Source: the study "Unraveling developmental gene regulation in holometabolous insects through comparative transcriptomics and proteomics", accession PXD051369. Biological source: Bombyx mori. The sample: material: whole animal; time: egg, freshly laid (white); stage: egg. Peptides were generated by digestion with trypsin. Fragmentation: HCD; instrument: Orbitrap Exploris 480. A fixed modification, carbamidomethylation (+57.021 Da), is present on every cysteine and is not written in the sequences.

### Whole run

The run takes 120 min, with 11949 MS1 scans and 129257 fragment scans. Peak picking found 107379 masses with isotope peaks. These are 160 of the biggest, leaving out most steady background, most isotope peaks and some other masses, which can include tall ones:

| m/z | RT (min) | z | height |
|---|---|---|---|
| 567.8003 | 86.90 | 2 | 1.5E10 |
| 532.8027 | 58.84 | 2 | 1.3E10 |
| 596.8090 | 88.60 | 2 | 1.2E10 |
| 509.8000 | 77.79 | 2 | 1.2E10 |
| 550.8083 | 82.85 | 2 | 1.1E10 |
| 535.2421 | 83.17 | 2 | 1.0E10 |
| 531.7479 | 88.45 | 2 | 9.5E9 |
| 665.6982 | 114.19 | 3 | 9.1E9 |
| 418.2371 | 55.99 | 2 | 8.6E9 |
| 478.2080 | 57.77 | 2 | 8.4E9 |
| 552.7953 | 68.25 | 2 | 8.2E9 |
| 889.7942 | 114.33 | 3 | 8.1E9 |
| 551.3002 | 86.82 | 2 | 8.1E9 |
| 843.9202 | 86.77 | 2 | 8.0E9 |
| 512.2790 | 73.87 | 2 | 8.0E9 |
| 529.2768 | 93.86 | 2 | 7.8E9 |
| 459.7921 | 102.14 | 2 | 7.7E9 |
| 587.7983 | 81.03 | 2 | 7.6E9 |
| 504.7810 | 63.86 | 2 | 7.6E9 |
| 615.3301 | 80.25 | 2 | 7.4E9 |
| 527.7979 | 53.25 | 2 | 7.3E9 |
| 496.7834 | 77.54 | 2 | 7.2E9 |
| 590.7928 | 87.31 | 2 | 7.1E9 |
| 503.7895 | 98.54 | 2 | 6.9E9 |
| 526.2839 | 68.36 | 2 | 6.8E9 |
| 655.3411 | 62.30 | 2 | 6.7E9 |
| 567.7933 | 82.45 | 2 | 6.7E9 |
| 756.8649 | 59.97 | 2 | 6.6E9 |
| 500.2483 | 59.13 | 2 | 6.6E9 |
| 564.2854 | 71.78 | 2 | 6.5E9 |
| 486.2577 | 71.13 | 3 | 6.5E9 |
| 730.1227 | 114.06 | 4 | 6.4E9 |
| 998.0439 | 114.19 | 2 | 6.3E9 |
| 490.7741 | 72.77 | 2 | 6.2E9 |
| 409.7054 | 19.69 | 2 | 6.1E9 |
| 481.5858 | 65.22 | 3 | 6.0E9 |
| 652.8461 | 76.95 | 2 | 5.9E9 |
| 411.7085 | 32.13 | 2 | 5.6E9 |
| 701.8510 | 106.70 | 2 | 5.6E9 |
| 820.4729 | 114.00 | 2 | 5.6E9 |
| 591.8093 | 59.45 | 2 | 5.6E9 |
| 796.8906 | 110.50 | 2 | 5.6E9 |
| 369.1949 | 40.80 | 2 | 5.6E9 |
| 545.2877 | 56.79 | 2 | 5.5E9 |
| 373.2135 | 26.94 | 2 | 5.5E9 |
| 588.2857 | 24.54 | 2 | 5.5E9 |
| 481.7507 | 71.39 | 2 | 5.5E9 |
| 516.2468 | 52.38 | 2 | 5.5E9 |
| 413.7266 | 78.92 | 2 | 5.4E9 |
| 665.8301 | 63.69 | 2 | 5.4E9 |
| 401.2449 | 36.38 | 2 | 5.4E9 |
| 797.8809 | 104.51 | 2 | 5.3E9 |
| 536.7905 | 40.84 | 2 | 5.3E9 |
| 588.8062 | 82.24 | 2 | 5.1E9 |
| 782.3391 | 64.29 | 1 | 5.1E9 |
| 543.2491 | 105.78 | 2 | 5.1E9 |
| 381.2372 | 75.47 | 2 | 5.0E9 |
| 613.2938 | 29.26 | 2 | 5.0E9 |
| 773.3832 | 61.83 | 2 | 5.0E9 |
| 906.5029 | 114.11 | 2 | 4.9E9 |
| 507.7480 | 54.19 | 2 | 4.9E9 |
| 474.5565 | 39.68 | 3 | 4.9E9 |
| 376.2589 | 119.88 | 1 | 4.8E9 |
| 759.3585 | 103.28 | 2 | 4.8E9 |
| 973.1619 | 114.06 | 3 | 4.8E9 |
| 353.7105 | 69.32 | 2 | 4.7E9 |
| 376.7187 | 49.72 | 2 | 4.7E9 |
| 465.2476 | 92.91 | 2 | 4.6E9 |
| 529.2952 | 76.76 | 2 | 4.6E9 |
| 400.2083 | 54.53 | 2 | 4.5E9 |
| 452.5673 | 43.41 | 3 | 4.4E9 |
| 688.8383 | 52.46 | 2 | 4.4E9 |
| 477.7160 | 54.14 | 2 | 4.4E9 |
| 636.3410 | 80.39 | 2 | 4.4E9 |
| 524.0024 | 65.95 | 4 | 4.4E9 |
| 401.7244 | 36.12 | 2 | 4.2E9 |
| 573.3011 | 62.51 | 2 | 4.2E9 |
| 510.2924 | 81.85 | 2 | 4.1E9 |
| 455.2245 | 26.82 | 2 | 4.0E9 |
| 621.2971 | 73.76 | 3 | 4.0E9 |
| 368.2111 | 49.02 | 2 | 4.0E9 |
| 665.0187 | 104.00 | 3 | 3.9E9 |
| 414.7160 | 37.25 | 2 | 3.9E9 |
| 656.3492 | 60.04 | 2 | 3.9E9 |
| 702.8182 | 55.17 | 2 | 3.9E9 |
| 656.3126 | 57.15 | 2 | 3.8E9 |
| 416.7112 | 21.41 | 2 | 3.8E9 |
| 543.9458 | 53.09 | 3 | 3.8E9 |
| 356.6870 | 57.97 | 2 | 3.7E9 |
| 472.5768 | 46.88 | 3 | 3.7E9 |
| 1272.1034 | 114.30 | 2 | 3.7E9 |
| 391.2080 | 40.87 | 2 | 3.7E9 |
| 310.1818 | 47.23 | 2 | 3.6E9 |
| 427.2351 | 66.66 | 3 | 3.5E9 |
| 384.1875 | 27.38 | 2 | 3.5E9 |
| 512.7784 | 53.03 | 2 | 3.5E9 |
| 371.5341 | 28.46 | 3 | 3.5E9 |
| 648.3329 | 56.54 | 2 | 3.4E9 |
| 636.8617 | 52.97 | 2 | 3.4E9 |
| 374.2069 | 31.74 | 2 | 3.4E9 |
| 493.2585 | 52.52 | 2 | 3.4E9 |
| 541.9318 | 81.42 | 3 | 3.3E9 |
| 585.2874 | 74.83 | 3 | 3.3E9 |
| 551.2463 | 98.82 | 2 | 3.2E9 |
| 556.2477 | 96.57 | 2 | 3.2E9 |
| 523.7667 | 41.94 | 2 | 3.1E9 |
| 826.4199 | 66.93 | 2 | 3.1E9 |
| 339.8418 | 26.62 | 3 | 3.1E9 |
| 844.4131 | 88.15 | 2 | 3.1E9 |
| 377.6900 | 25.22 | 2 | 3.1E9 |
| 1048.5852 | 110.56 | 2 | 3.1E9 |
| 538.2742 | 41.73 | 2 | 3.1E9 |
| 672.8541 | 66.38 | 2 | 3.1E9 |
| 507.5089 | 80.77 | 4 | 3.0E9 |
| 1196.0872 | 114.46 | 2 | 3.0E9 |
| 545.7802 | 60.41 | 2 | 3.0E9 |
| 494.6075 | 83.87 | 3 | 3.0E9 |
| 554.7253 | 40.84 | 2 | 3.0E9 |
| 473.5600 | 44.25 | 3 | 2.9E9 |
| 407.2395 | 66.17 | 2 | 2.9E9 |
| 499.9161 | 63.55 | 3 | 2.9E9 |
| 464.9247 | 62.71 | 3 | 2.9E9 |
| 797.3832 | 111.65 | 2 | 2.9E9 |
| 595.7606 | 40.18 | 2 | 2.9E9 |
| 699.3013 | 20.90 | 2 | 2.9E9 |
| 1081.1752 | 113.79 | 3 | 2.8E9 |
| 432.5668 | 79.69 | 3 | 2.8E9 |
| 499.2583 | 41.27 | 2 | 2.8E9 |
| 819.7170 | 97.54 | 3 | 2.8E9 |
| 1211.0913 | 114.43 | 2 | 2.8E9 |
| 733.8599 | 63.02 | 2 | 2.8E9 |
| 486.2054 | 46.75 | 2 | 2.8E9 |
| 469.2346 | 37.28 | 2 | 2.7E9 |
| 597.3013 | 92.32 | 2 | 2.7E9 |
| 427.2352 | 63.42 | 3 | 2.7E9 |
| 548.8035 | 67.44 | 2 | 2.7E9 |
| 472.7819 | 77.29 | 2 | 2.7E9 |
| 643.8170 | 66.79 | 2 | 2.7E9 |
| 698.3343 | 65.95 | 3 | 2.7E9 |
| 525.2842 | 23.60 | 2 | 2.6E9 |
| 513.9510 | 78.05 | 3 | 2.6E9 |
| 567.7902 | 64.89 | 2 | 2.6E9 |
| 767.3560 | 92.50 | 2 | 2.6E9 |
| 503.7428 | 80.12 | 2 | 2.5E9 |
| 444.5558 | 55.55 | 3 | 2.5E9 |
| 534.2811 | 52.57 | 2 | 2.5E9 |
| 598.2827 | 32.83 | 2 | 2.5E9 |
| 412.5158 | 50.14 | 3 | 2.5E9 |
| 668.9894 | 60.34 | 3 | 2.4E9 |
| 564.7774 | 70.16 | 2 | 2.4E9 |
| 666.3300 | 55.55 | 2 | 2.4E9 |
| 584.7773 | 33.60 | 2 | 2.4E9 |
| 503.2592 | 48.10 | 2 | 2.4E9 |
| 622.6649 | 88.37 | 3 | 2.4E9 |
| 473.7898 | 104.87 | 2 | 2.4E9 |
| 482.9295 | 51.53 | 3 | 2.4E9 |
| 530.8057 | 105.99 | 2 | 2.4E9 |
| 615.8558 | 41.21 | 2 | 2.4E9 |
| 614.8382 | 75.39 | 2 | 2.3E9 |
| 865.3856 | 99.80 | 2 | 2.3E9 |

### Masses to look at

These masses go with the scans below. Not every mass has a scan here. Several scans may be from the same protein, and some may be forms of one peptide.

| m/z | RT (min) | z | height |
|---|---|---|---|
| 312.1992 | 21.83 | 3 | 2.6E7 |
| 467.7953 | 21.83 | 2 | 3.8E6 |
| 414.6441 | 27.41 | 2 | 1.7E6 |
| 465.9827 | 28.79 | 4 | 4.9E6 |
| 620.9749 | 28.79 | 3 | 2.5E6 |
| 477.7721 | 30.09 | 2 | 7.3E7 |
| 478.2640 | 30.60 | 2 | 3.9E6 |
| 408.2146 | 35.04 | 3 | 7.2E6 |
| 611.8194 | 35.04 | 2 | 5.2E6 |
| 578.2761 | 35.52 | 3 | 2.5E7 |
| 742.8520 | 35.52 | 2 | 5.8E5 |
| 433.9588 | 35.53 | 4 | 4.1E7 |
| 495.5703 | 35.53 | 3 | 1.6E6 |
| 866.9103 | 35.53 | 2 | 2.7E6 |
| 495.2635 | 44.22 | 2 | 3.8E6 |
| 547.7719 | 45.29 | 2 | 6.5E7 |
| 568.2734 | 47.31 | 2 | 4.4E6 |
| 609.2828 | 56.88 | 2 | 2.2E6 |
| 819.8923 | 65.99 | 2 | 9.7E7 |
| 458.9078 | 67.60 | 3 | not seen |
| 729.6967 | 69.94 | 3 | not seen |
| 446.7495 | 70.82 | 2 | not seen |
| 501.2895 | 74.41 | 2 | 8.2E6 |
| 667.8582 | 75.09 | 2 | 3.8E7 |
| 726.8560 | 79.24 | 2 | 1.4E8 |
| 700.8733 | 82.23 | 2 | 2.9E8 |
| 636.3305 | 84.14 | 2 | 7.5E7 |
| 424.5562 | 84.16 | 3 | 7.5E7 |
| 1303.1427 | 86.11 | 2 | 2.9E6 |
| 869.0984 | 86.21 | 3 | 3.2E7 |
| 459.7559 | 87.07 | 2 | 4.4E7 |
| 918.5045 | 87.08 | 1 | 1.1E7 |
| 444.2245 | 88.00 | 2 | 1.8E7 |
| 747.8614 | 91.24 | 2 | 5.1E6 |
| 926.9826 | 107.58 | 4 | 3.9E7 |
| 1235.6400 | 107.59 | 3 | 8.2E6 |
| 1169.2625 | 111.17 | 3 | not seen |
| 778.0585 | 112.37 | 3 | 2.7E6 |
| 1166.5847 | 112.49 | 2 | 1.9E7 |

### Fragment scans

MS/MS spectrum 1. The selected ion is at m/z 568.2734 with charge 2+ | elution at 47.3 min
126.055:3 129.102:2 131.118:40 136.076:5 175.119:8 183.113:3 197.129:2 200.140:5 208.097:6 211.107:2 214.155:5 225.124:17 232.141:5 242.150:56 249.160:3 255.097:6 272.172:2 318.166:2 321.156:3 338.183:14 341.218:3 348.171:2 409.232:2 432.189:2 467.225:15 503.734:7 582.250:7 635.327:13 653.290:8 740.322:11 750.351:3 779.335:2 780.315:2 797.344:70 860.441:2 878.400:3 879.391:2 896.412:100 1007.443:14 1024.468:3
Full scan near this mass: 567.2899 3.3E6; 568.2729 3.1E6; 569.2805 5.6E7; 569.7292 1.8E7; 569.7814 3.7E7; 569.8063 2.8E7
Peak labels:
- y1, 175.119
- b2-H2O, 255.097
- y2, 272.172
- y5++, 318.166
- y3, 409.232
- y5, 635.327
- y6, 750.351
Peptide call: [+42.0106]-TEIDPEHPR
Probability: 80%
Protein: Probable methylthioribulose-1-phosphate dehydratase (101745355, A0A8R2AFV3), if the peptide is right

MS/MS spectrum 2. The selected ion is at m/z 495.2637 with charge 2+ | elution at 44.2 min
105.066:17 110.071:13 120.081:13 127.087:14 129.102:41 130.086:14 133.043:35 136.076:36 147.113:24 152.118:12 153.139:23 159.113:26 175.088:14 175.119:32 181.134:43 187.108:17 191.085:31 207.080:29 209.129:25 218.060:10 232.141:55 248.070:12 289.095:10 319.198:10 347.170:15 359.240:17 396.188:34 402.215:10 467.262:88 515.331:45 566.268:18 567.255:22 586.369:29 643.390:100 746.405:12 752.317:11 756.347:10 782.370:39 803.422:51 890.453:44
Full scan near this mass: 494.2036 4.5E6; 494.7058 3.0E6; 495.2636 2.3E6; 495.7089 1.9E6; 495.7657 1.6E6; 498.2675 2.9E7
Peak labels:
- imm(C(cam)), 133.043
- a2, 159.113
- y1, 175.119
- b2, 187.108
- int CGA, 289.095
- y3, 359.240
- y8++, 402.215
- y5, 515.331
- y6, 586.369
- y7, 643.390
- y8, 803.422
- y9, 890.453
Peptide call: VSCGAGVALR
Probability: 99%
Protein: Bacterial surface antigen (D15) domain-containing protein (101738224, A0A8R2AJZ2)

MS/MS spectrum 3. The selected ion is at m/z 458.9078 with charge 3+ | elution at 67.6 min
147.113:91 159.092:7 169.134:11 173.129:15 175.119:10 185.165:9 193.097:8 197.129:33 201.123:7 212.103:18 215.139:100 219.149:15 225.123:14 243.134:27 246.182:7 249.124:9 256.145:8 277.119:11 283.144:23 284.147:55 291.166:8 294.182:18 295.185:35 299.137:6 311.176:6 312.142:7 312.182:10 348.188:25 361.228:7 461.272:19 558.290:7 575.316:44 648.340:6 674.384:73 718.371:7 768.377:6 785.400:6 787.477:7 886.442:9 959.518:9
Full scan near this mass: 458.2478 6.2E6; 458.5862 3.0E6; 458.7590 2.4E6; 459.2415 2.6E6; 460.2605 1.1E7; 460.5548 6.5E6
Peak labels:
- y1, 147.113
- a2, 219.149
- a3, 348.188
- y5, 648.340
- y6-NH3, 768.377
- y6, 785.400
- y7, 886.442
Peptide call: VFEITHQEMIK
Probability: 90%
Protein: Probable methylthioribulose-1-phosphate dehydratase (101745355, A0A8R2AFV3)

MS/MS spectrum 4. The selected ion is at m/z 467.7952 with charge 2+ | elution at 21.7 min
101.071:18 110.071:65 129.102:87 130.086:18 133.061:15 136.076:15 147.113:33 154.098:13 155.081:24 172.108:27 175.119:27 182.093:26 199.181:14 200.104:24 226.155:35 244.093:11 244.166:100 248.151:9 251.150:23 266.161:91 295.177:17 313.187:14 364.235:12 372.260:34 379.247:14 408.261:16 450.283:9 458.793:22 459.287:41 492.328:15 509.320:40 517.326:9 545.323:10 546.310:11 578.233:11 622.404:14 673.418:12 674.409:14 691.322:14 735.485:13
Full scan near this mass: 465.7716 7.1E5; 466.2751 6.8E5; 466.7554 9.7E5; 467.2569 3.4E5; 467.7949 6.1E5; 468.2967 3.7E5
Peak labels:
- a1, 101.071
- imm(H), 110.071
- y1-H2O, 129.102
- y1-NH3, 130.086
- y1, 147.113
- a2, 172.108
- b2-H2O, 182.093
- b2, 200.104
- y2-H2O, 226.155
- y2, 244.166
- int IH, 251.150
- int HK, 266.161
- b3-H2O, 295.177
- b3, 313.187
- int LIH, 364.235
- y3, 372.260
- int IHK, 379.247
- b4-H2O, 408.261
- p-H2O++, 458.793
- p-NH3++, 459.287
- int LIHK, 492.328
- y4, 509.320
- b5-H2O, 545.323
- y5, 622.404
- b6-H2O, 673.418
- y6, 735.485
Peptide call: QALIHKPK
Probability: 99%
Protein: Chitinase-like protein EN03 (EN03, Q9GV28)

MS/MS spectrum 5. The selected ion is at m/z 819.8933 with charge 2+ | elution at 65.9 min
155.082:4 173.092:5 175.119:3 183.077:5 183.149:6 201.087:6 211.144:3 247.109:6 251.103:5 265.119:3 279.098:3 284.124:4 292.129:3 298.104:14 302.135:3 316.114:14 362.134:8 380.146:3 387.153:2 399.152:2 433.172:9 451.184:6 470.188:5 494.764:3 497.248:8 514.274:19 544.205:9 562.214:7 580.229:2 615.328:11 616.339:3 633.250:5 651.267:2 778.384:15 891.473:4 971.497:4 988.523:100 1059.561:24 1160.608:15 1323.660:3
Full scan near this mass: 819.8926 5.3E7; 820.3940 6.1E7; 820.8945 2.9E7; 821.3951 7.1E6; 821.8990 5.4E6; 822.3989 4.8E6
Peak labels:
- a2, 173.092
- y1, 175.119
- b2-H2O, 183.077
- int PI-CO, 183.149
- b2, 201.087
- int PI, 211.144
- int YT-H2O, 247.109
- int DY-CO, 251.103
- int YT, 265.119
- int DY, 279.098
- b3-H2O, 298.104
- b3, 316.114
- int DYT-H2O, 362.134
- int DYT, 380.146
- int ADYT, 451.184
- y8++, 494.764
- y4-NH3, 497.248
- y4, 514.274
- b5-H2O, 562.214
- b5, 580.229
- y5, 615.328
- b6-H2O, 633.250
- b6, 651.267
- y6, 778.384
- y7, 891.473
- y8-NH3, 971.497
- y8, 988.523
- y9, 1059.561
- y10, 1160.608
- y11, 1323.660
Peptide call: EADYTAPIYTPQNR
Probability: 99%
Protein: Chitinase-like protein EN03 (EN03, Q9GV28)

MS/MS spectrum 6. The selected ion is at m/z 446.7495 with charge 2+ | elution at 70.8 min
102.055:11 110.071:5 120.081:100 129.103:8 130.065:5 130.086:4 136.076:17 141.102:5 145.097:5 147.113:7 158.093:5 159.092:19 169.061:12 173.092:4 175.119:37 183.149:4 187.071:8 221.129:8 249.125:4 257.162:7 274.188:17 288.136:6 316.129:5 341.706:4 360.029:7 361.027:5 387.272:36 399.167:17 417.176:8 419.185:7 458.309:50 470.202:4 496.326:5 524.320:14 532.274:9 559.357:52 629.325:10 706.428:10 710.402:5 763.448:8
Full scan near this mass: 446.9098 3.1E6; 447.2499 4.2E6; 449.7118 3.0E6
Peak labels:
- a1, 102.055
- imm(F), 120.081
- int TA-CO, 145.097
- y1-NH3, 158.093
- b2-H2O, 169.061
- int TA, 173.092
- y1, 175.119
- b2, 187.071
- int FT-CO, 221.129
- int FT, 249.125
- y2-NH3, 257.162
- y2, 274.188
- b3-H2O, 316.129
- y3, 387.272
- b4-H2O, 417.176
- y4, 458.309
- y5, 559.357
- y6, 706.428
- y7, 763.448
Peptide call: EGFTALVR
Probability: 99%
Protein: Chitinase-like protein EN03 (EN03, Q9GV28)

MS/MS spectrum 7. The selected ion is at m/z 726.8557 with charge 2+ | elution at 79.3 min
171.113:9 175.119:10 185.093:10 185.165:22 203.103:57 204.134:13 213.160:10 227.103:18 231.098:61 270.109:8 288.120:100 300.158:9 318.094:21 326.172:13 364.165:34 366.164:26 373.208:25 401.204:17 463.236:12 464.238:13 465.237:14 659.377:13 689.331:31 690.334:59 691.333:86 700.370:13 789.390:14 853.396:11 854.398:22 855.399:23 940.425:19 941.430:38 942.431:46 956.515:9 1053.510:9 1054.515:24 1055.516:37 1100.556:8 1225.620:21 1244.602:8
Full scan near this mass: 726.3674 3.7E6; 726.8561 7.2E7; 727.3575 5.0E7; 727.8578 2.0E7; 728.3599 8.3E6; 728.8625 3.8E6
Peak labels:
- a2, 203.103
- y2, 204.134
- b2, 231.098
- b3-H2O, 270.109
- b3, 288.120
- int EGL, 300.158
- int PEV, 326.172
- y3, 364.165
- a4, 373.208
- b4, 401.204
- y4, 463.236
- y6, 689.331
Peptide call: TEGLLSYPEVCGK
Probability: 99%
Protein: Chitinase-like protein EN03 (EN03, Q9GV28)

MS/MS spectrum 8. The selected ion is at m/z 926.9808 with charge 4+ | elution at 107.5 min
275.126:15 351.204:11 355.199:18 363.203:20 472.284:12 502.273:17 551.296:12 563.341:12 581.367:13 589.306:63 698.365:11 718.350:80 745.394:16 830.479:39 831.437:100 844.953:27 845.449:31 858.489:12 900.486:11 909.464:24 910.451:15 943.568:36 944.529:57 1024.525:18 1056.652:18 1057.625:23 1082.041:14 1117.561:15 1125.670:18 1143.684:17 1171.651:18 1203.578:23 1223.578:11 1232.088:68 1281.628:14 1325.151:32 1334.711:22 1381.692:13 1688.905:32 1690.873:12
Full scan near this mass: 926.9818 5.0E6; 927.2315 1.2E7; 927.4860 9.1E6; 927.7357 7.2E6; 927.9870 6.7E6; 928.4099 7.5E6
Peak labels:
- int PEK, 355.199
- b3, 363.203
- b9++, 472.284
- y4, 502.273
- b11-H2O++, 563.341
- int PGLTVL, 581.367
- y5, 589.306
- y6, 718.350
- int PEKYNL, 745.394
- b8, 830.479
- y7, 831.437
- y14++, 844.953
- y14++ isotope, 845.449
- y15-H2O++, 900.486
- y15++, 909.464
- b9, 943.568
- y8, 944.529
- y17++, 1024.525
- b10, 1056.652
- y9, 1057.625
- y18++, 1082.041
- y19++, 1117.561
- b11-H2O, 1125.670
- b11, 1143.684
- y10, 1171.651
- y21++, 1203.578
- y22-NH3++, 1223.578
- y22++, 1232.088
- y23++, 1281.628
- y24++, 1325.151
- y11, 1334.711
- y25++, 1381.692
- y14, 1688.905
Peptide call: AKYPGLTVLLSVGGDADTEEPEKYNLLLESQQAR
Probability: 99%
Protein: Chitinase-like protein EN03 (EN03, Q9GV28)

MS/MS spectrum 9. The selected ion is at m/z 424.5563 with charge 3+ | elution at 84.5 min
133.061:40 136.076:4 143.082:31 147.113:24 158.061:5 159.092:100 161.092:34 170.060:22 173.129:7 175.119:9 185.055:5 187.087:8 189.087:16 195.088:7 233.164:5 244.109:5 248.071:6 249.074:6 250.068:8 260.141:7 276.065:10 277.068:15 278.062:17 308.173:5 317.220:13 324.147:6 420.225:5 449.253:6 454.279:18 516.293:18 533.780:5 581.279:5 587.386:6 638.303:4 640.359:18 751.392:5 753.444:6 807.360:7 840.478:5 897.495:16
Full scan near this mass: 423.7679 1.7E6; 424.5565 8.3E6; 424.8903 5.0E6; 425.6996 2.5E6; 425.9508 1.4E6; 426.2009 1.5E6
Peak labels:
- y1, 147.113
- imm(W), 159.092
- a2, 161.092
- b2, 189.087
- int HG, 195.088
- int WG, 244.109
- int HGI, 308.173
- y3, 317.220
- int WH, 324.147
- y8++, 449.253
- y4, 454.279
- y9-NH3++, 533.780
- y5, 640.359
- y6, 753.444
- y7, 840.478
- y8, 897.495
Peptide call: STWGSLWHGIK
Probability: 99%
Protein: Chitinase-like protein EN03 (EN03, Q9GV28)

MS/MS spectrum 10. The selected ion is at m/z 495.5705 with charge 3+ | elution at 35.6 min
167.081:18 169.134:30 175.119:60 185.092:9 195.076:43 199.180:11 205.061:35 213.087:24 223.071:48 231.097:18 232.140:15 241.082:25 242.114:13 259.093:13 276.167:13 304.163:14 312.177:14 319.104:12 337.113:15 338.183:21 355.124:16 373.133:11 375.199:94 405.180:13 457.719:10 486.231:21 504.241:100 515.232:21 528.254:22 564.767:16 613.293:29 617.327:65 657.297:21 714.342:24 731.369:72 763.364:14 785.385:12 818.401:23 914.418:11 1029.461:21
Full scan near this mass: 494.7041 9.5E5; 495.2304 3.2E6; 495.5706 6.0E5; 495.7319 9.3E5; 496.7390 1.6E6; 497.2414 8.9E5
Peak labels:
- y1, 175.119
- b3-H2O, 242.114
- y2, 312.177
- y7++, 457.719
- y8++, 515.232
- y4, 528.254
- y9++, 564.767
- y10++, 613.293
- y5, 657.297
- y12++, 714.342
- y6, 785.385
- y8, 1029.461
Peptide call: GTTPVDEKESEHR
Probability: 99%
Protein: Chitinase-like protein EN03 (EN03, Q9GV28)

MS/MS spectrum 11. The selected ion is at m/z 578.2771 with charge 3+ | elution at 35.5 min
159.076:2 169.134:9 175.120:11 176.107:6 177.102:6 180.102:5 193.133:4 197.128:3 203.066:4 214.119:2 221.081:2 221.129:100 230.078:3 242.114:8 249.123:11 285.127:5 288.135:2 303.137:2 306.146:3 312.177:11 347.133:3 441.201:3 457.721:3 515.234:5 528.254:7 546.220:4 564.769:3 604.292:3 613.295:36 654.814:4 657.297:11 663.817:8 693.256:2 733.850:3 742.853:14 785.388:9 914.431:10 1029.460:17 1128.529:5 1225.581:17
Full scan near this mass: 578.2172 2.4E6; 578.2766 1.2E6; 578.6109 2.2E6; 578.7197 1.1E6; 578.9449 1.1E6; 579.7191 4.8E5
Against scan 10, the neutral mass is about 248.12 Da heavier. The two peak together, so the shorter may have broken off the longer in the ion source. The peaks in common include that scan's y4, y5, y6, y7++, y8, y8++, y9++ and y10++.
Peak labels:
- int GT, 159.076
- int PV-CO, 169.134
- y1, 175.120
- int PV, 197.128
- a2, 221.129
- b2, 249.123
- b3-H2O, 288.135
- b3, 306.146
- y2, 312.177
- int PVDE, 441.201
- y7++, 457.721
- y8++, 515.234
- y4, 528.254
- y9++, 564.769
- y10-H2O++, 604.292
- y10++, 613.295
- y11-H2O++, 654.814
- y5, 657.297
- y11++, 663.817
- y13-H2O++, 733.850
- y13++, 742.853
- y6, 785.388
- y7, 914.431
- y8, 1029.460
- y9, 1128.529
- y10, 1225.581
Peptide call: TFGTTPVDEKESEHR
Probability: 99%
Protein: Chitinase-like protein EN03 (EN03, Q9GV28)

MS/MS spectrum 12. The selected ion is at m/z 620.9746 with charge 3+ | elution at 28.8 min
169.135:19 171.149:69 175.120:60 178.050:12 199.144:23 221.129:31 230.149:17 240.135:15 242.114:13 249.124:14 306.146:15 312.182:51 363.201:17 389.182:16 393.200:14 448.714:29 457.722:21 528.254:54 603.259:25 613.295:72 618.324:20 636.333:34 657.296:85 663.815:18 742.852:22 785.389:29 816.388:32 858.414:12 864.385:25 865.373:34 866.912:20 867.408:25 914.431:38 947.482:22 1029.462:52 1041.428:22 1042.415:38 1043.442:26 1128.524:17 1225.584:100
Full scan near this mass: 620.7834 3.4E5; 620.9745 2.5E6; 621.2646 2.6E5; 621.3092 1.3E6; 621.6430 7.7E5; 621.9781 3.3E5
Relative to scan 11, the neutral mass is about 128.09 Da heavier. The peaks in common include scan 11's y7, y7++, y8, y9, y10, y10++, y11++ and y13++.
Peak labels:
- y1, 175.120
- int TF-CO, 221.129
- b2, 230.149
- int TF, 249.124
- int TFG, 306.146
- y2, 312.182
- y6++, 393.200
- y7-H2O++, 448.714
- y7++, 457.722
- y4, 528.254
- y10++, 613.295
- b6-H2O, 618.324
- b6, 636.333
- y5, 657.296
- y11++, 663.815
- y13++, 742.852
- y6, 785.389
- y14++, 816.388
- y15++, 866.912
- y15++ isotope, 867.408
- y7, 914.431
- b9, 947.482
- y8, 1029.462
- y9, 1128.524
- y10, 1225.584
Peptide call: KTFGTTPVDEKESEHR
Probability: 99%
Protein: Chitinase-like protein EN03 (EN03, Q9GV28)

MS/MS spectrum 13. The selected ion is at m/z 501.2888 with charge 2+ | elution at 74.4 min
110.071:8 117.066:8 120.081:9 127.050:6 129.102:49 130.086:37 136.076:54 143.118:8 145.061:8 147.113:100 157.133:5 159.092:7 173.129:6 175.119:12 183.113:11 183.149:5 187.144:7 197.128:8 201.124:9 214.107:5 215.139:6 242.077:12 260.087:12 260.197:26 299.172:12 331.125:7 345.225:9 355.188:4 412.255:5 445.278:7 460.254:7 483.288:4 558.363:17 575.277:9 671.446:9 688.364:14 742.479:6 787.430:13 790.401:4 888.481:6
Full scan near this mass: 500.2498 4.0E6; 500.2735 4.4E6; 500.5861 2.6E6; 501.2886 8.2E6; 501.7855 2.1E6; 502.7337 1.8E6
Peak labels:
- a2, 117.066
- b2-H2O, 127.050
- y1-H2O, 129.102
- y1-NH3, 130.086
- b2, 145.061
- y1, 147.113
- b3-H2O, 242.077
- b3, 260.087
- y2, 260.197
- int LNA, 299.172
- b4, 331.125
- int AILN, 412.255
- y4, 445.278
- y5, 558.363
- y6, 671.446
- y7, 742.479
Peptide call: GSDAILNAIK
Probability: 90%
Protein: NADH-ubiquinone reductase (733123, Q1HPR5)

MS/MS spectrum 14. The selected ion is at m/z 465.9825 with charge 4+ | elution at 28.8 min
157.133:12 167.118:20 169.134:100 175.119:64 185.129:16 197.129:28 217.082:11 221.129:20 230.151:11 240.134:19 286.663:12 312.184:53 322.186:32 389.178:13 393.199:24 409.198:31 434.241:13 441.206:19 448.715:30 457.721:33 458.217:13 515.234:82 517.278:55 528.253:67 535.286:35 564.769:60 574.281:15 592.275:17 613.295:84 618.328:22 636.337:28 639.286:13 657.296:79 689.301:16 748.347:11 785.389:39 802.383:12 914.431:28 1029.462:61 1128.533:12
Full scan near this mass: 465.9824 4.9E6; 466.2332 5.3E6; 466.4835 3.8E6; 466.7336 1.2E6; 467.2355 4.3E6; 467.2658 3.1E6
Same neutral mass as scan 12, at another charge and at about the same time. The peaks in common include scan 12's y5, y6, y6++, y7, y7++, y8, y9 and y10++.
Peak labels:
- int PV-CO, 169.134
- y1, 175.119
- int PV, 197.129
- int ES, 217.082
- b2, 230.151
- y6++, 393.199
- y10+++, 409.198
- b4, 434.241
- y7-H2O++, 448.715
- y7++, 457.721
- y8++, 515.234
- b5-H2O, 517.278
- y4, 528.253
- b5, 535.286
- y9++, 564.769
- y10++, 613.295
- b6-H2O, 618.328
- b6, 636.337
- y5-H2O, 639.286
- y5, 657.296
- y6, 785.389
- y7, 914.431
- y8, 1029.462
- y9, 1128.533
Peptide call: KTFGTTPVDEKESEHR
Probability: 99%
Protein: Chitinase-like protein EN03 (EN03, Q9GV28)

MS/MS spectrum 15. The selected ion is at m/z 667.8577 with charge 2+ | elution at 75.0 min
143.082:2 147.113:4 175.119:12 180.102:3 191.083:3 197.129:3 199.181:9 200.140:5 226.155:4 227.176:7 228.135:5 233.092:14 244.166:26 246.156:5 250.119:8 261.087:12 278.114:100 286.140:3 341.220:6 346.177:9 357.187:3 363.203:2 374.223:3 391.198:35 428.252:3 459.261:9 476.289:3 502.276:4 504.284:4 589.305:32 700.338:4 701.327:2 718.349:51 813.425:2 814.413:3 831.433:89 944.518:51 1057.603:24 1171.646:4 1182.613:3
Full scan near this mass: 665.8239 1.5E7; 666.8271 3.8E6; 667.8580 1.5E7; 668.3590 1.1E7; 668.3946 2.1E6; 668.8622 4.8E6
Relative to scan 8, the neutral mass is about 2370.19 Da lighter. Recurring here: that scan's y4, y5, y6, y7, y8, y9 and y10.
Peak labels:
- y1, 175.119
- int LL-CO, 199.181
- int NL-CO, 200.140
- int LL, 227.176
- int NL, 228.135
- y2, 246.156
- a2, 250.119
- b2-NH3, 261.087
- b2, 278.114
- int NLL, 341.220
- y3-NH3, 357.187
- a3, 363.203
- b3, 391.198
- a4, 476.289
- y4, 502.276
- b4, 504.284
- y5, 589.305
- y6-H2O, 700.338
- y6-NH3, 701.327
- y6, 718.349
- y7-H2O, 813.425
- y7-NH3, 814.413
- y7, 831.433
- y8, 944.518
- y9, 1057.603
- y10, 1171.646
Peptide call: YNLLLESQQAR
Probability: 99%
Protein: Chitinase-like protein EN03 (EN03, Q9GV28)

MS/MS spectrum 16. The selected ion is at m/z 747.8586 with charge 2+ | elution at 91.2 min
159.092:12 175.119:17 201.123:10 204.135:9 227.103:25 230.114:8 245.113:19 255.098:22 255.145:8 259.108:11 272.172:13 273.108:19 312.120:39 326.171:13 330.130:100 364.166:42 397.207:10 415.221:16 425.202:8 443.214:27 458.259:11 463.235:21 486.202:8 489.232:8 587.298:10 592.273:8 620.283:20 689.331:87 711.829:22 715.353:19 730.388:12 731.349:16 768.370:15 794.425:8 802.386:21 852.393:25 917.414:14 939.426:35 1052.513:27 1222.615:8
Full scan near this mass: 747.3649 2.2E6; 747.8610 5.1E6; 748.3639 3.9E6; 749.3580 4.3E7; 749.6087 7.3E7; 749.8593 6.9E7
Compared with scan 7, the neutral mass is about 42.01 Da heavier. The peaks in common include that scan's y2, y3, y4 and y6. Moved by the same mass: that scan's b2 to 273.108, b3 to 330.130, b4 to 443.214.
Peak labels:
- int LS, 201.123
- y2, 204.135
- int PE, 227.103
- a2, 245.113
- b2-H2O, 255.098
- b2, 273.108
- b3-H2O, 312.120
- int PEV, 326.171
- b3, 330.130
- y3, 364.166
- a4, 415.221
- b4-H2O, 425.202
- b4, 443.214
- y4, 463.235
- int PEVC, 486.202
- int YPEV, 489.232
- y5, 592.273
- y6, 689.331
- y7, 852.393
- y8, 939.426
- y9, 1052.513
- y11, 1222.615
Peptide call: [+42.0106]-TEGLLSYPEVCGK
Probability: 80%
Protein: Chitinase-like protein EN03 (EN03, Q9GV28), if the peptide is right

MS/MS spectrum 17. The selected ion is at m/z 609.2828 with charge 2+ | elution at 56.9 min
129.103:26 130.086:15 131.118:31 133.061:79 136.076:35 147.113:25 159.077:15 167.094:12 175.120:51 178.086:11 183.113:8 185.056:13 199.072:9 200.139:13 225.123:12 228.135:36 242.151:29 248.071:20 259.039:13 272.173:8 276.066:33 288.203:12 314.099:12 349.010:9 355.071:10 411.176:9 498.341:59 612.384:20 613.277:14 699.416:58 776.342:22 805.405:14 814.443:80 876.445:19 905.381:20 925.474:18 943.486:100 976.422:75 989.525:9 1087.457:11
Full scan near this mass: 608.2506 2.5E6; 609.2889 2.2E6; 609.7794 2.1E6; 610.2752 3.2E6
Peak labels:
- imm(Y), 136.076
- y1, 175.120
- b2-NH3, 225.123
- b2, 242.151
- y5, 613.277
- y6, 776.342
- y7, 905.381
- y8, 976.422
- y9-NH3, 1087.457
Peptide call: LQAEYSMGYR
Probability: 99%
Protein: Bacterial surface antigen (D15) domain-containing protein (101738224, A0A8R2AJZ2)
Likely also present: DCEDSNPLIR [z=2] - b2 276.066, y2 288.203, y4 498.341, y5 612.384, y6 699.416, y7 814.443, y8 943.486

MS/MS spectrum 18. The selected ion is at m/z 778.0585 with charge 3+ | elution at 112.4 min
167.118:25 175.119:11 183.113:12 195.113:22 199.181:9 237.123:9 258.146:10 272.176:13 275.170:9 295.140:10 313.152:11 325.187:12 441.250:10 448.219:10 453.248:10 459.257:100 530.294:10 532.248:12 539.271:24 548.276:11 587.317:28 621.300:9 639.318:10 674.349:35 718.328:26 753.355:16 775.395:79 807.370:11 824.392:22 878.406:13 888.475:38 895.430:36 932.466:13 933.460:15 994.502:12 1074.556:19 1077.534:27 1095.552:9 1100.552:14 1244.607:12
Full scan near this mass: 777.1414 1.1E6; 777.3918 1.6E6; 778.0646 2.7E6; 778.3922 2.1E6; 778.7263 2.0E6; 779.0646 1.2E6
Peak labels:
- y2-NH3, 258.146
- y2, 275.170
- int PSQ-H2O, 295.140
- int PSQ, 313.152
- b3, 325.187
- y4-H2O, 441.250
- b4, 453.248
- y4, 459.257
- y5, 530.294
- y6, 587.317
- b6-NH3, 621.300
- y7, 674.349
- b7, 753.355
- y8, 775.395
- b8-NH3, 807.370
- b8, 824.392
- b9-NH3, 878.406
- y9, 888.475
- b9, 895.430
- b10, 994.502
- y10, 1074.556
- b11-H2O, 1077.534
- b11, 1095.552
- y21-H2O++, 1100.552
Peptide call: NPLQNADAAVTYWLTSGAPSQK
Probability: 99%
Protein: Chitinase-like protein EN03 (EN03, Q9GV28)

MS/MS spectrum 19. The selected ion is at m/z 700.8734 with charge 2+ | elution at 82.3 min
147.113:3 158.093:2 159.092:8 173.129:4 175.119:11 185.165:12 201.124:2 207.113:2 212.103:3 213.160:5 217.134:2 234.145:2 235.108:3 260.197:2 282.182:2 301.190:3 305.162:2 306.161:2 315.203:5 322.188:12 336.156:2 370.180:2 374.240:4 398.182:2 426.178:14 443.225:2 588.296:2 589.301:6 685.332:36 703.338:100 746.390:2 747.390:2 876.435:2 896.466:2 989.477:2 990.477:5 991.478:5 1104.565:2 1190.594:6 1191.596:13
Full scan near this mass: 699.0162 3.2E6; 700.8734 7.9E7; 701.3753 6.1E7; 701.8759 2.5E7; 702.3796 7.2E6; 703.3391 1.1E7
Peak labels:
- y1-NH3, 158.093
- y1, 175.119
- a2, 185.165
- b2, 213.160
- b3-H2O, 282.182
Peptide call: LVSLNENLDIDR
Probability: 60%
Protein: Chitinase-like protein EN03 (EN03, Q9GV28), if the peptide is right

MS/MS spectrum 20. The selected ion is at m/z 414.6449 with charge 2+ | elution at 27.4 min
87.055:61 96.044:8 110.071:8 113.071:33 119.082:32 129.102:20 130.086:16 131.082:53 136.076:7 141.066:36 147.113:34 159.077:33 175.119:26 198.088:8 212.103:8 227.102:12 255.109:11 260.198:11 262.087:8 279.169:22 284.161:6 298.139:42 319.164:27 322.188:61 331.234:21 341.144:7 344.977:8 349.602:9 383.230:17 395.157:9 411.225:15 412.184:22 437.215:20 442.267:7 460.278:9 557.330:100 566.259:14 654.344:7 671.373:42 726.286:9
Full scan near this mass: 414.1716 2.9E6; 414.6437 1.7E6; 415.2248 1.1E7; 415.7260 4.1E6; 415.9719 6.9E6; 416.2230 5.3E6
Peak labels: no assignments
Peptide call: not identified

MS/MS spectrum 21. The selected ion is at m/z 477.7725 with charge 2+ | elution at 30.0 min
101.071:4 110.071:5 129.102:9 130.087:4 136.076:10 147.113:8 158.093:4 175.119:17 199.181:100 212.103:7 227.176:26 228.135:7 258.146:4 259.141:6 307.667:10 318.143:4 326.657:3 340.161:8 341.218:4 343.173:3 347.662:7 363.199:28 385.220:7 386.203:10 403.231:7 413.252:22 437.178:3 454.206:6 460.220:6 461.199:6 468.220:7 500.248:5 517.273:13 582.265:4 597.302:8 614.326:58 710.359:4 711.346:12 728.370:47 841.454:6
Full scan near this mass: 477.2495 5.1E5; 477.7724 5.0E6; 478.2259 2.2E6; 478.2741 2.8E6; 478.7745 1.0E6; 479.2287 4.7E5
Peak labels:
- imm(Q), 101.071
- y1-H2O, 129.102
- y1-NH3, 130.087
- y1, 147.113
- a2, 199.181
- int NP, 212.103
- b2, 227.176
- int IN, 228.135
- y2-NH3, 258.146
- y4++, 259.141
- y5++, 307.667
- int PNQ, 340.161
- b3, 341.218
- y3-H2O, 385.220
- y3-NH3, 386.203
- y3, 403.231
- int NPNQ, 454.206
- int PNQQ, 468.220
- y4-NH3, 500.248
- y4, 517.273
- y5-NH3, 597.302
- y5, 614.326
- y6-NH3, 711.346
- y6, 728.370
- y7, 841.454
Peptide call: LINPNQQK
Probability: 99%
Protein: Chitinase-like protein EN03 (EN03, Q9GV28)

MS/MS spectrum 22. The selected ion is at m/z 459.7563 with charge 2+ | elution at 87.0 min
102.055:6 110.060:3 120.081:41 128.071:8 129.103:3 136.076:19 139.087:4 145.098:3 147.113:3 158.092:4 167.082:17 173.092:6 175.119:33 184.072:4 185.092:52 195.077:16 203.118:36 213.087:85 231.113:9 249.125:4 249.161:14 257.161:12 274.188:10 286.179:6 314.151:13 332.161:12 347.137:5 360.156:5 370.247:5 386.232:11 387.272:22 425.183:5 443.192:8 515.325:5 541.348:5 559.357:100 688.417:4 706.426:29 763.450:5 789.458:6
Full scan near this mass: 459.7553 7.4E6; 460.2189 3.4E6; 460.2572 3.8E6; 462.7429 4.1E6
Compared with scan 6, this peptide measures about 26.01 Da heavier. Shared peaks include that scan's y1, y2, y3, y5, y6 and y7. Shifted by that mass: that scan's b2 to 213.087.
Peak labels:
- imm(E), 102.055
- imm(F), 120.081
- a1, 128.071
- int TA-CO, 145.098
- y1-NH3, 158.092
- int TA, 173.092
- y1, 175.119
- a2, 185.092
- b2-H2O, 195.077
- b2, 213.087
- int FT-H2O, 231.113
- int FT, 249.125
- y2-NH3, 257.161
- y2, 274.188
- int TAL, 286.179
- a3, 332.161
- b3, 360.156
- y3-NH3, 370.247
- y3, 387.272
- b4-H2O, 443.192
- y5-H2O, 541.348
- y5, 559.357
- y6-H2O, 688.417
- y6, 706.426
- y7, 763.450
Peptide call: [+26.0157]-EGFTALVR
Probability: 85%
Protein: Chitinase-like protein EN03 (EN03, Q9GV28)

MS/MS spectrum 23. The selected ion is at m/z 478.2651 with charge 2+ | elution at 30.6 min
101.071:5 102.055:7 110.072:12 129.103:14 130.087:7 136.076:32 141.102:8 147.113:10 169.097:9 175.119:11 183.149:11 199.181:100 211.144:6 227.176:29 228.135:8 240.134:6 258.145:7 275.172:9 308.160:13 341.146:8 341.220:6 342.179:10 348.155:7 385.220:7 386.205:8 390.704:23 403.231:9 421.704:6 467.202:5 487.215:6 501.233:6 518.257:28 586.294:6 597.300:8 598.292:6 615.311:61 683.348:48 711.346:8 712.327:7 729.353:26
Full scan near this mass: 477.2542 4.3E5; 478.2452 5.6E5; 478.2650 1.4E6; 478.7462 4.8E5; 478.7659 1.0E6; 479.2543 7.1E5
Compared with scan 21, the neutral mass is about 0.99 Da heavier. Recurring here: that scan's b2, b3, y1 and y3. Moved by the same mass, divided by the ion's charge: that scan's y4 to 518.257, y5 to 615.311, y5++ to 308.160, y6 to 729.353.
Peak labels:
- imm(Q), 101.071
- y1-H2O, 129.103
- y1-NH3, 130.087
- y1, 147.113
- a2, 199.181
- b2, 227.176
- int IN, 228.135
- y2-NH3, 258.145
- y2, 275.172
- y5++, 308.160
- int PN[+0.9840]Q, 341.146
- b3, 341.220
- y3-H2O, 385.220
- y3-NH3, 386.205
- y3, 403.231
- y4-NH3, 501.233
- y4, 518.257
- y5, 615.311
- y6-NH3, 712.327
- y6, 729.353
Peptide call: LINPN[+0.9840]QQK
Probability: 99%
Protein: Chitinase-like protein EN03 (EN03, Q9GV28)

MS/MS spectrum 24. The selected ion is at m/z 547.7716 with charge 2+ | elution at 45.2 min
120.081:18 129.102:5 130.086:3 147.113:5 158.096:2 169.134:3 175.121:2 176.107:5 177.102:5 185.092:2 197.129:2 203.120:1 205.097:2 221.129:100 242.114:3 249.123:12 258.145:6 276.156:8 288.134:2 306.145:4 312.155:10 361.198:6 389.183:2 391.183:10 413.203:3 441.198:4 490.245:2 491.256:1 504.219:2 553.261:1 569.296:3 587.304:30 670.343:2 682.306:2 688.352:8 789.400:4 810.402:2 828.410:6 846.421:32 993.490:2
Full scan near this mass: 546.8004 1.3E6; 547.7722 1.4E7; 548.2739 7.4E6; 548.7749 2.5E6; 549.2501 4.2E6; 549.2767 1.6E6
Relative to scan 11, the neutral mass is about 638.28 Da lighter. Shared peaks include scan 11's b2 and b3. Shifted by that mass: that scan's y6 to 147.113 (y1 here), y7 to 276.156 (y2 here), y8 to 391.183 (y3 here), y10 to 587.304 (y5 here).
Peak labels:
- imm(F), 120.081
- y1-H2O, 129.102
- y1-NH3, 130.086
- y1, 147.113
- int PV-CO, 169.134
- int FG-CO, 177.102
- int PV, 197.129
- int FG, 205.097
- a2, 221.129
- b2, 249.123
- y2-H2O, 258.145
- y2, 276.156
- b3-H2O, 288.134
- b3, 306.145
- int PVD, 312.155
- b4-H2O, 389.183
- y3, 391.183
- int TPVD, 413.203
- int PVDE, 441.198
- y5-H2O, 569.296
- y5, 587.304
- y6-H2O, 670.343
- y6, 688.352
- y7, 789.400
- y8-H2O, 828.410
- y8, 846.421
- y9, 993.490
Peptide call: TFGTTPVDEK
Probability: 99%
Protein: Chitinase-like protein EN03 (EN03, Q9GV28)

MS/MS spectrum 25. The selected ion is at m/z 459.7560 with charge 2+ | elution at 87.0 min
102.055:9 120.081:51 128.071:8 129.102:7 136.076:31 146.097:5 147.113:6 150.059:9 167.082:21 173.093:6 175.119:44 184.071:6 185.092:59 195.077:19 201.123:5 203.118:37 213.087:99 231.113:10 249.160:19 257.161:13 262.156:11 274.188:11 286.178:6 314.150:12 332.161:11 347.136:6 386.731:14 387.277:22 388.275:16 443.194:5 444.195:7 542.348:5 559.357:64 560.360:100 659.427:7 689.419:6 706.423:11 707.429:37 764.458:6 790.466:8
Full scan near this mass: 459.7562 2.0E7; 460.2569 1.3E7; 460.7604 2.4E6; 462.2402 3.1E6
Same precursor as scan 22 and at about the same time. Shared peaks include scan 22's b2, y1, y2, y5 and y6.
Peak labels:
- imm(E), 102.055
- imm(F), 120.081
- a1, 128.071
- int TA, 173.093
- y1, 175.119
- a2, 185.092
- b2-H2O, 195.077
- b2, 213.087
- y2-NH3, 257.161
- y2, 274.188
- int TAL, 286.178
- a3, 332.161
- b4-H2O, 443.194
- y5, 559.357
- y6, 706.423
Peptide call: [+26.0157]-EGFTALVR
Probability: 75%
Protein: Chitinase-like protein EN03 (EN03, Q9GV28), if the peptide is right

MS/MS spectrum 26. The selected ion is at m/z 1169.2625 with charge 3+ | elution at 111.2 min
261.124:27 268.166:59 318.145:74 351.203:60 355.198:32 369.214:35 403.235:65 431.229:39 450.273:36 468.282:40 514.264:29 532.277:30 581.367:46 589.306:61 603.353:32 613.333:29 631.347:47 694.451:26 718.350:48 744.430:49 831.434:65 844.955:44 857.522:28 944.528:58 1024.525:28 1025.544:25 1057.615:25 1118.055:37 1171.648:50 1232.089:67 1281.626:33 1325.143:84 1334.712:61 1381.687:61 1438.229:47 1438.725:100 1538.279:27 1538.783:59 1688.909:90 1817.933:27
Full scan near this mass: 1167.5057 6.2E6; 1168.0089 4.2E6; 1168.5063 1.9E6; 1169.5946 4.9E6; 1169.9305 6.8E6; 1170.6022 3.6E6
Against scan 8, this peptide measures about 199.13 Da lighter. The peaks in common include that scan's y10, y11, y14, y14++, y17++, y22++, y24++ and y25++. Moved by the same mass: scan 8's b8 to 631.347 (b6 here), b9 to 744.430 (b7 here), b10 to 857.522 (b8 here).
Peak labels:
- b2, 261.124
- int PGL, 268.166
- b3, 318.145
- int PEK, 355.198
- int PGLT, 369.214
- a4, 403.235
- b4, 431.229
- int PGLTV, 468.282
- b5-H2O, 514.264
- b5, 532.277
- int PGLTVL, 581.367
- y5, 589.306
- a6, 603.353
- b6-H2O, 613.333
- b6, 631.347
- y6, 718.350
- b7, 744.430
- y7, 831.434
- y14++, 844.955
- b8, 857.522
- y17++, 1024.525
- y10, 1171.648
- y22++, 1232.089
- b24++, 1281.626
- y24++, 1325.143
- y11, 1334.712
- y25++, 1381.687
- y26++, 1438.229
- y26++ isotope, 1438.725
- y28++, 1538.279
- y28++ isotope, 1538.783
- y14, 1688.909
- y15, 1817.933
Peptide call: YPGLTVLLSVGGDADTEEPEKYNLLLESQQAR
Probability: 99%
Protein: Chitinase-like protein EN03 (EN03, Q9GV28)

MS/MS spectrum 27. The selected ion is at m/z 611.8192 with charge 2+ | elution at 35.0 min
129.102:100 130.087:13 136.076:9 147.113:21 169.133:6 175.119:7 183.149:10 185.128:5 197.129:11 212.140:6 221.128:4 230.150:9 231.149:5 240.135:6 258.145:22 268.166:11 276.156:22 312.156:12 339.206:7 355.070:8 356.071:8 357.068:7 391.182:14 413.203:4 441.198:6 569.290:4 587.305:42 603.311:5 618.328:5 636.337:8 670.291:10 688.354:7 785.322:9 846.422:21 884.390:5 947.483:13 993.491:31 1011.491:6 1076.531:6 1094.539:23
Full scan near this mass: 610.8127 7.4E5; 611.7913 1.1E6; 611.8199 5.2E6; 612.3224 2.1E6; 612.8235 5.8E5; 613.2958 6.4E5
Compared with scan 24, the neutral mass is about 128.10 Da heavier. Shared peaks include that scan's y1, y2, y3, y5, y6, y8 and y9.
Peak labels:
- y1-H2O, 129.102
- y1-NH3, 130.087
- y1, 147.113
- int PV-CO, 169.133
- int PV, 197.129
- b2-H2O, 212.140
- b2, 230.150
- y2-H2O, 258.145
- y2, 276.156
- int PVD, 312.156
- y3, 391.182
- int TPVD, 413.203
- int PVDE, 441.198
- y5-H2O, 569.290
- y5, 587.305
- p-NH3++, 603.311
- b6-H2O, 618.328
- b6, 636.337
- y6, 688.354
- y8, 846.422
- b9, 947.483
- y9, 993.491
- b10, 1076.531
- y10, 1094.539
Peptide call: KTFGTTPVDEK
Probability: 99%
Protein: Chitinase-like protein EN03 (EN03, Q9GV28)

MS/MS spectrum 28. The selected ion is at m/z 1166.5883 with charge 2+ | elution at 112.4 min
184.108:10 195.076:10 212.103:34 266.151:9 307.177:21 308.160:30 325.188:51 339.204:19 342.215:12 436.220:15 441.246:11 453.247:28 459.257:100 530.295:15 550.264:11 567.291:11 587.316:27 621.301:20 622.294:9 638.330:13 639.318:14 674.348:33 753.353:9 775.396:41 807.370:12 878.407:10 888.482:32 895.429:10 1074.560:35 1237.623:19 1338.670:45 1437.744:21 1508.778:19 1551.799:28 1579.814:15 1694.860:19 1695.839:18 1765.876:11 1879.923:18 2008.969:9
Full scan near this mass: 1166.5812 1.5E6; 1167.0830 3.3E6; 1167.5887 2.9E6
Same neutral mass as scan 18, at another charge and at about the same time. The peaks in common include scan 18's b9, y4, y5, y6, y7, y8, y9 and y10.
Peak labels:
- a2, 184.108
- b2-NH3, 195.076
- b2, 212.103
- b3-H2O, 307.177
- b3-NH3, 308.160
- b3, 325.188
- int PLQ, 339.204
- b4-NH3, 436.220
- y4-H2O, 441.246
- b4, 453.247
- y4, 459.257
- y5, 530.295
- b5-NH3, 550.264
- b5, 567.291
- y6, 587.316
- b6-NH3, 621.301
- b6, 638.330
- y7, 674.348
- b7, 753.353
- y8, 775.396
- b8-NH3, 807.370
- b9-NH3, 878.407
- y9, 888.482
- b9, 895.429
- y10, 1074.560
- y11, 1237.623
- y12, 1338.670
- y13, 1437.744
- y14, 1508.778
- y15, 1579.814
- y17, 1765.876
- y18, 1879.923
Peptide call: NPLQNADAAVTYWLTSGAPSQK
Probability: 99%
Protein: Chitinase-like protein EN03 (EN03, Q9GV28)

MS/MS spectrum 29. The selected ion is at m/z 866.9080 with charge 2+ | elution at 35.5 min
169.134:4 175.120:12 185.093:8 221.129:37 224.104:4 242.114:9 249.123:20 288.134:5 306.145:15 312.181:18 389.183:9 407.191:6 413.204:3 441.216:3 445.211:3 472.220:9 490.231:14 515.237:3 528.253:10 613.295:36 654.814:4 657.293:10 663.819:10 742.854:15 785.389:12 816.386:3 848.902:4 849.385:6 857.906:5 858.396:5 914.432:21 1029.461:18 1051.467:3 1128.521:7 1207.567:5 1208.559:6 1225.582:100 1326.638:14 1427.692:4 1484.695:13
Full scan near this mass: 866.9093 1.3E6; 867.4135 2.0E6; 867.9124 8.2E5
The same neutral mass as scan 11, at another charge and at about the same time. The peaks in common include that scan's y7, y8, y8++, y9, y10, y10++, y11++ and y13++.
Peak labels:
- y1, 175.120
- a2, 221.129
- b2, 249.123
- b3-H2O, 288.134
- b3, 306.145
- y2, 312.181
- b4-H2O, 389.183
- b4, 407.191
- int TPVD, 413.204
- y3, 441.216
- b5-H2O, 490.231
- y8++, 515.237
- y4, 528.253
- y10++, 613.295
- y11-H2O++, 654.814
- y5, 657.293
- y11++, 663.819
- y13++, 742.854
- y6, 785.389
- y14++, 816.386
- p-H2O++, 857.906
- p-NH3++, 858.396
- y7, 914.432
- y8, 1029.461
- y9, 1128.521
- y10-H2O, 1207.567
- y10-NH3, 1208.559
- y10, 1225.582
- y11, 1326.638
- y12, 1427.692
- y13, 1484.695
Peptide call: TFGTTPVDEKESEHR
Probability: 99%
Protein: Chitinase-like protein EN03 (EN03, Q9GV28)

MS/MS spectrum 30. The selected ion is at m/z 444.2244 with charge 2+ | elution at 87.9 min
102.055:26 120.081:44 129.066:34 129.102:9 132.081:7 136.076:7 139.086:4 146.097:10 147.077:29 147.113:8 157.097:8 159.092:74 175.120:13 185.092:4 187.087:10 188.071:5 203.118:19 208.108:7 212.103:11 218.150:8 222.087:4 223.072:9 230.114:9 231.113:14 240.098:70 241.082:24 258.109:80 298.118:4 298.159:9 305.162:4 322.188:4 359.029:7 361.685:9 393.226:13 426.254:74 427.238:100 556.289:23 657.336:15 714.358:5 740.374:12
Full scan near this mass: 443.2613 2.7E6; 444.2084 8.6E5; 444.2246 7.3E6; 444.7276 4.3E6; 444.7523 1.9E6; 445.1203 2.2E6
Peak labels:
- imm(F), 120.081
- imm(Y), 136.076
- a1, 146.097
- y1, 175.120
- a2, 203.118
- b2, 231.113
- y2-NH3, 305.162
- y2, 322.188
- y3, 393.226
- y4, 556.289
- y5, 657.336
- y6, 714.358
Peptide call: [+26.0157]-FGTYAFR
Probability: 70%
Protein: Chitinase-like protein EN03 (EN03, Q9GV28), if the peptide is right

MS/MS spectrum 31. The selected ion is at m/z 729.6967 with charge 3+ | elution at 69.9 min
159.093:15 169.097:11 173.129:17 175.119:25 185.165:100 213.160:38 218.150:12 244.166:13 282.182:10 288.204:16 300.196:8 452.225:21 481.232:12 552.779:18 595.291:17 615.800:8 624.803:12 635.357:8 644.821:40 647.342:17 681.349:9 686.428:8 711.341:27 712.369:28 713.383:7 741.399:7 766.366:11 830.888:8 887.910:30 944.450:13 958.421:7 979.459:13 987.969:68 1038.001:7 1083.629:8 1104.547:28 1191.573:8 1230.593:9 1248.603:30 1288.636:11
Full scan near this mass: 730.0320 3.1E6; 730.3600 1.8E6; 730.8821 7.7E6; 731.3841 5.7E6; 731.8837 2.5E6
Peak labels:
- y1, 175.119
- a2, 185.165
- b2, 213.160
- b3-H2O, 282.182
- b3, 300.196
- y3, 452.225
- y7++, 481.232
- y9++, 595.291
- y12++, 766.366
- y13++, 830.888
- y14++, 887.910
- y15++, 944.450
- y16-NH3++, 979.459
- y16++, 987.969
Peptide call: LVSLNENLDIDRTHDNYR
Probability: 99%
Protein: Chitinase-like protein EN03 (EN03, Q9GV28)

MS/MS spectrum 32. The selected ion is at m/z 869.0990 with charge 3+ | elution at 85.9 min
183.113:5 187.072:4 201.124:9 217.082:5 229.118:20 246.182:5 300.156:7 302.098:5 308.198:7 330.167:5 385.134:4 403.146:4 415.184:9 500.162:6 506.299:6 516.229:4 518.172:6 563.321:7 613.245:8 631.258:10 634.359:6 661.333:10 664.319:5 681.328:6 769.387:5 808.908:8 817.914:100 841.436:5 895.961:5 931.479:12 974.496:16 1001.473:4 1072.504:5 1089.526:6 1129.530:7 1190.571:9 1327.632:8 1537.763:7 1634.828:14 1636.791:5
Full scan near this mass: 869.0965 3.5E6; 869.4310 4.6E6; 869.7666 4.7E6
Peak labels:
- int DA, 187.072
- a2, 201.124
- int SE, 217.082
- b2, 229.118
- y2, 246.182
- b3, 300.156
- int DAD, 302.098
- int PPI, 308.198
- int SEI, 330.167
- int ADSE, 403.146
- b4, 415.184
- y4, 506.299
- y5, 563.321
- b6-H2O, 613.245
- b6, 631.258
- y6, 634.359
- int PPIHTD, 661.333
- y13++, 664.319
- y15++, 769.387
- y16-H2O++, 808.908
- y16++, 817.914
- y18++, 895.961
- y19++, 931.479
- y10, 974.496
- y11-NH3, 1072.504
- y11, 1089.526
- y12, 1190.571
- y13, 1327.632
- y15, 1537.763
- y16, 1634.828
Peptide call: LDADSEIAGVPPIHTDGPGEAGPYVK
Probability: 99%
Protein: a variant or close relative of Chitinase-like protein EN03 (EN03, Q9GV28)

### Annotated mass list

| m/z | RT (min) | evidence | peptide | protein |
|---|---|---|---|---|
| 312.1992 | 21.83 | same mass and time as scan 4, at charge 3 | QALIHKPK | EN03 |
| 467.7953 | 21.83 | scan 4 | QALIHKPK | EN03 |
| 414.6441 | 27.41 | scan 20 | unlabelled | - |
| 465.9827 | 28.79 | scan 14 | KTFGTTPVDEKESEHR | EN03 |
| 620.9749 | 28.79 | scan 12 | KTFGTTPVDEKESEHR | EN03 |
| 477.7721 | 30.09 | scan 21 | LINPNQQK | EN03 |
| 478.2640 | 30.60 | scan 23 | LINPN[+0.9840]QQK | EN03 |
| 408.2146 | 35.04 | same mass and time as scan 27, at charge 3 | KTFGTTPVDEK | EN03 |
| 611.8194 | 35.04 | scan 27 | KTFGTTPVDEK | EN03 |
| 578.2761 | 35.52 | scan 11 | TFGTTPVDEKESEHR | EN03 |
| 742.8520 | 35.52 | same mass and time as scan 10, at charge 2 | GTTPVDEKESEHR | EN03 |
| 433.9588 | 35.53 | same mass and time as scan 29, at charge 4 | TFGTTPVDEKESEHR | EN03 |
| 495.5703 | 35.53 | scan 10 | GTTPVDEKESEHR | EN03 |
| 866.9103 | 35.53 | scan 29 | TFGTTPVDEKESEHR | EN03 |
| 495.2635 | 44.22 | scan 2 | VSCGAGVALR | Bacterial surface antigen (D15) domain-containing protein (A0A8R2AJZ2) |
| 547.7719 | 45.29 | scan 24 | TFGTTPVDEK | EN03 |
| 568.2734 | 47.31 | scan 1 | [+42.0106]-TEIDPEHPR (uncertain) | Probable methylthioribulose-1-phosphate dehydratase (A0A8R2AFV3), if the peptide is right |
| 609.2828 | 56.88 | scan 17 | LQAEYSMGYR | Bacterial surface antigen (D15) domain-containing protein (A0A8R2AJZ2) |
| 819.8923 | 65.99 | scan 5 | EADYTAPIYTPQNR | EN03 |
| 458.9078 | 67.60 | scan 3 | VFEITHQEMIK | Probable methylthioribulose-1-phosphate dehydratase (A0A8R2AFV3) |
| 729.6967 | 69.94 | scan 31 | LVSLNENLDIDRTHDNYR | EN03 |
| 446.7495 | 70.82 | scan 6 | EGFTALVR | EN03 |
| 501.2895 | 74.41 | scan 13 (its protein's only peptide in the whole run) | GSDAILNAIK | NADH-ubiquinone reductase (Q1HPR5) (rests on one peptide) |
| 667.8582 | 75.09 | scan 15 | YNLLLESQQAR | EN03 |
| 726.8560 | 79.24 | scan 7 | TEGLLSYPEVCGK | EN03 |
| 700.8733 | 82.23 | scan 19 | LVSLNENLDIDR (uncertain) | EN03, if the peptide is right |
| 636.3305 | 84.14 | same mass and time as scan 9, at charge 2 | STWGSLWHGIK | EN03 |
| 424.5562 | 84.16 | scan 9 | STWGSLWHGIK | EN03 |
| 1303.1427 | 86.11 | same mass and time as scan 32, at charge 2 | LDADSEIAGVPPIHTDGPGEAGPYVK | a variant or close relative of EN03 |
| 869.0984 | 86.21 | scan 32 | LDADSEIAGVPPIHTDGPGEAGPYVK | a variant or close relative of EN03 |
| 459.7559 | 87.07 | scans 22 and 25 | [+26.0157]-EGFTALVR | EN03 |
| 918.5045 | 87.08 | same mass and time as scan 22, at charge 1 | [+26.0157]-EGFTALVR | EN03 |
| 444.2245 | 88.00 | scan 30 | [+26.0157]-FGTYAFR (uncertain) | EN03, if the peptide is right |
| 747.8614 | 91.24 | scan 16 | [+42.0106]-TEGLLSYPEVCGK (uncertain) | EN03, if the peptide is right |
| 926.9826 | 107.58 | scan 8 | AKYPGLTVLLSVGGDADTEEPEKYNLLLESQQAR | EN03 |
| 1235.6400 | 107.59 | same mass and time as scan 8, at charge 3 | AKYPGLTVLLSVGGDADTEEPEKYNLLLESQQAR | EN03 |
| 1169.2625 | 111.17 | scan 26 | YPGLTVLLSVGGDADTEEPEKYNLLLESQQAR | EN03 |
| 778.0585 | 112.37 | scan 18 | NPLQNADAAVTYWLTSGAPSQK | EN03 |
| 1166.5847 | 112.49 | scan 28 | NPLQNADAAVTYWLTSGAPSQK | EN03 |

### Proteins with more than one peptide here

- Scans 2 and 17: 2 peptides of Bacterial surface antigen (D15) domain-containing protein (101738224, A0A8R2AJZ2). These scans cover residues 160-169 and 421-430 of its 466 residues.
- Scans 4, 5, 6, 7, 8, 9, 10, 11, 12, 14, 15, 18, 21, 22, 23, 24, 26, 27, 28, 29, 31 and 32: 17 peptides of Chitinase-like protein EN03 (EN03, Q9GV28) or of its close relatives. Scans 16, 19, 25 and 30 may belong here too.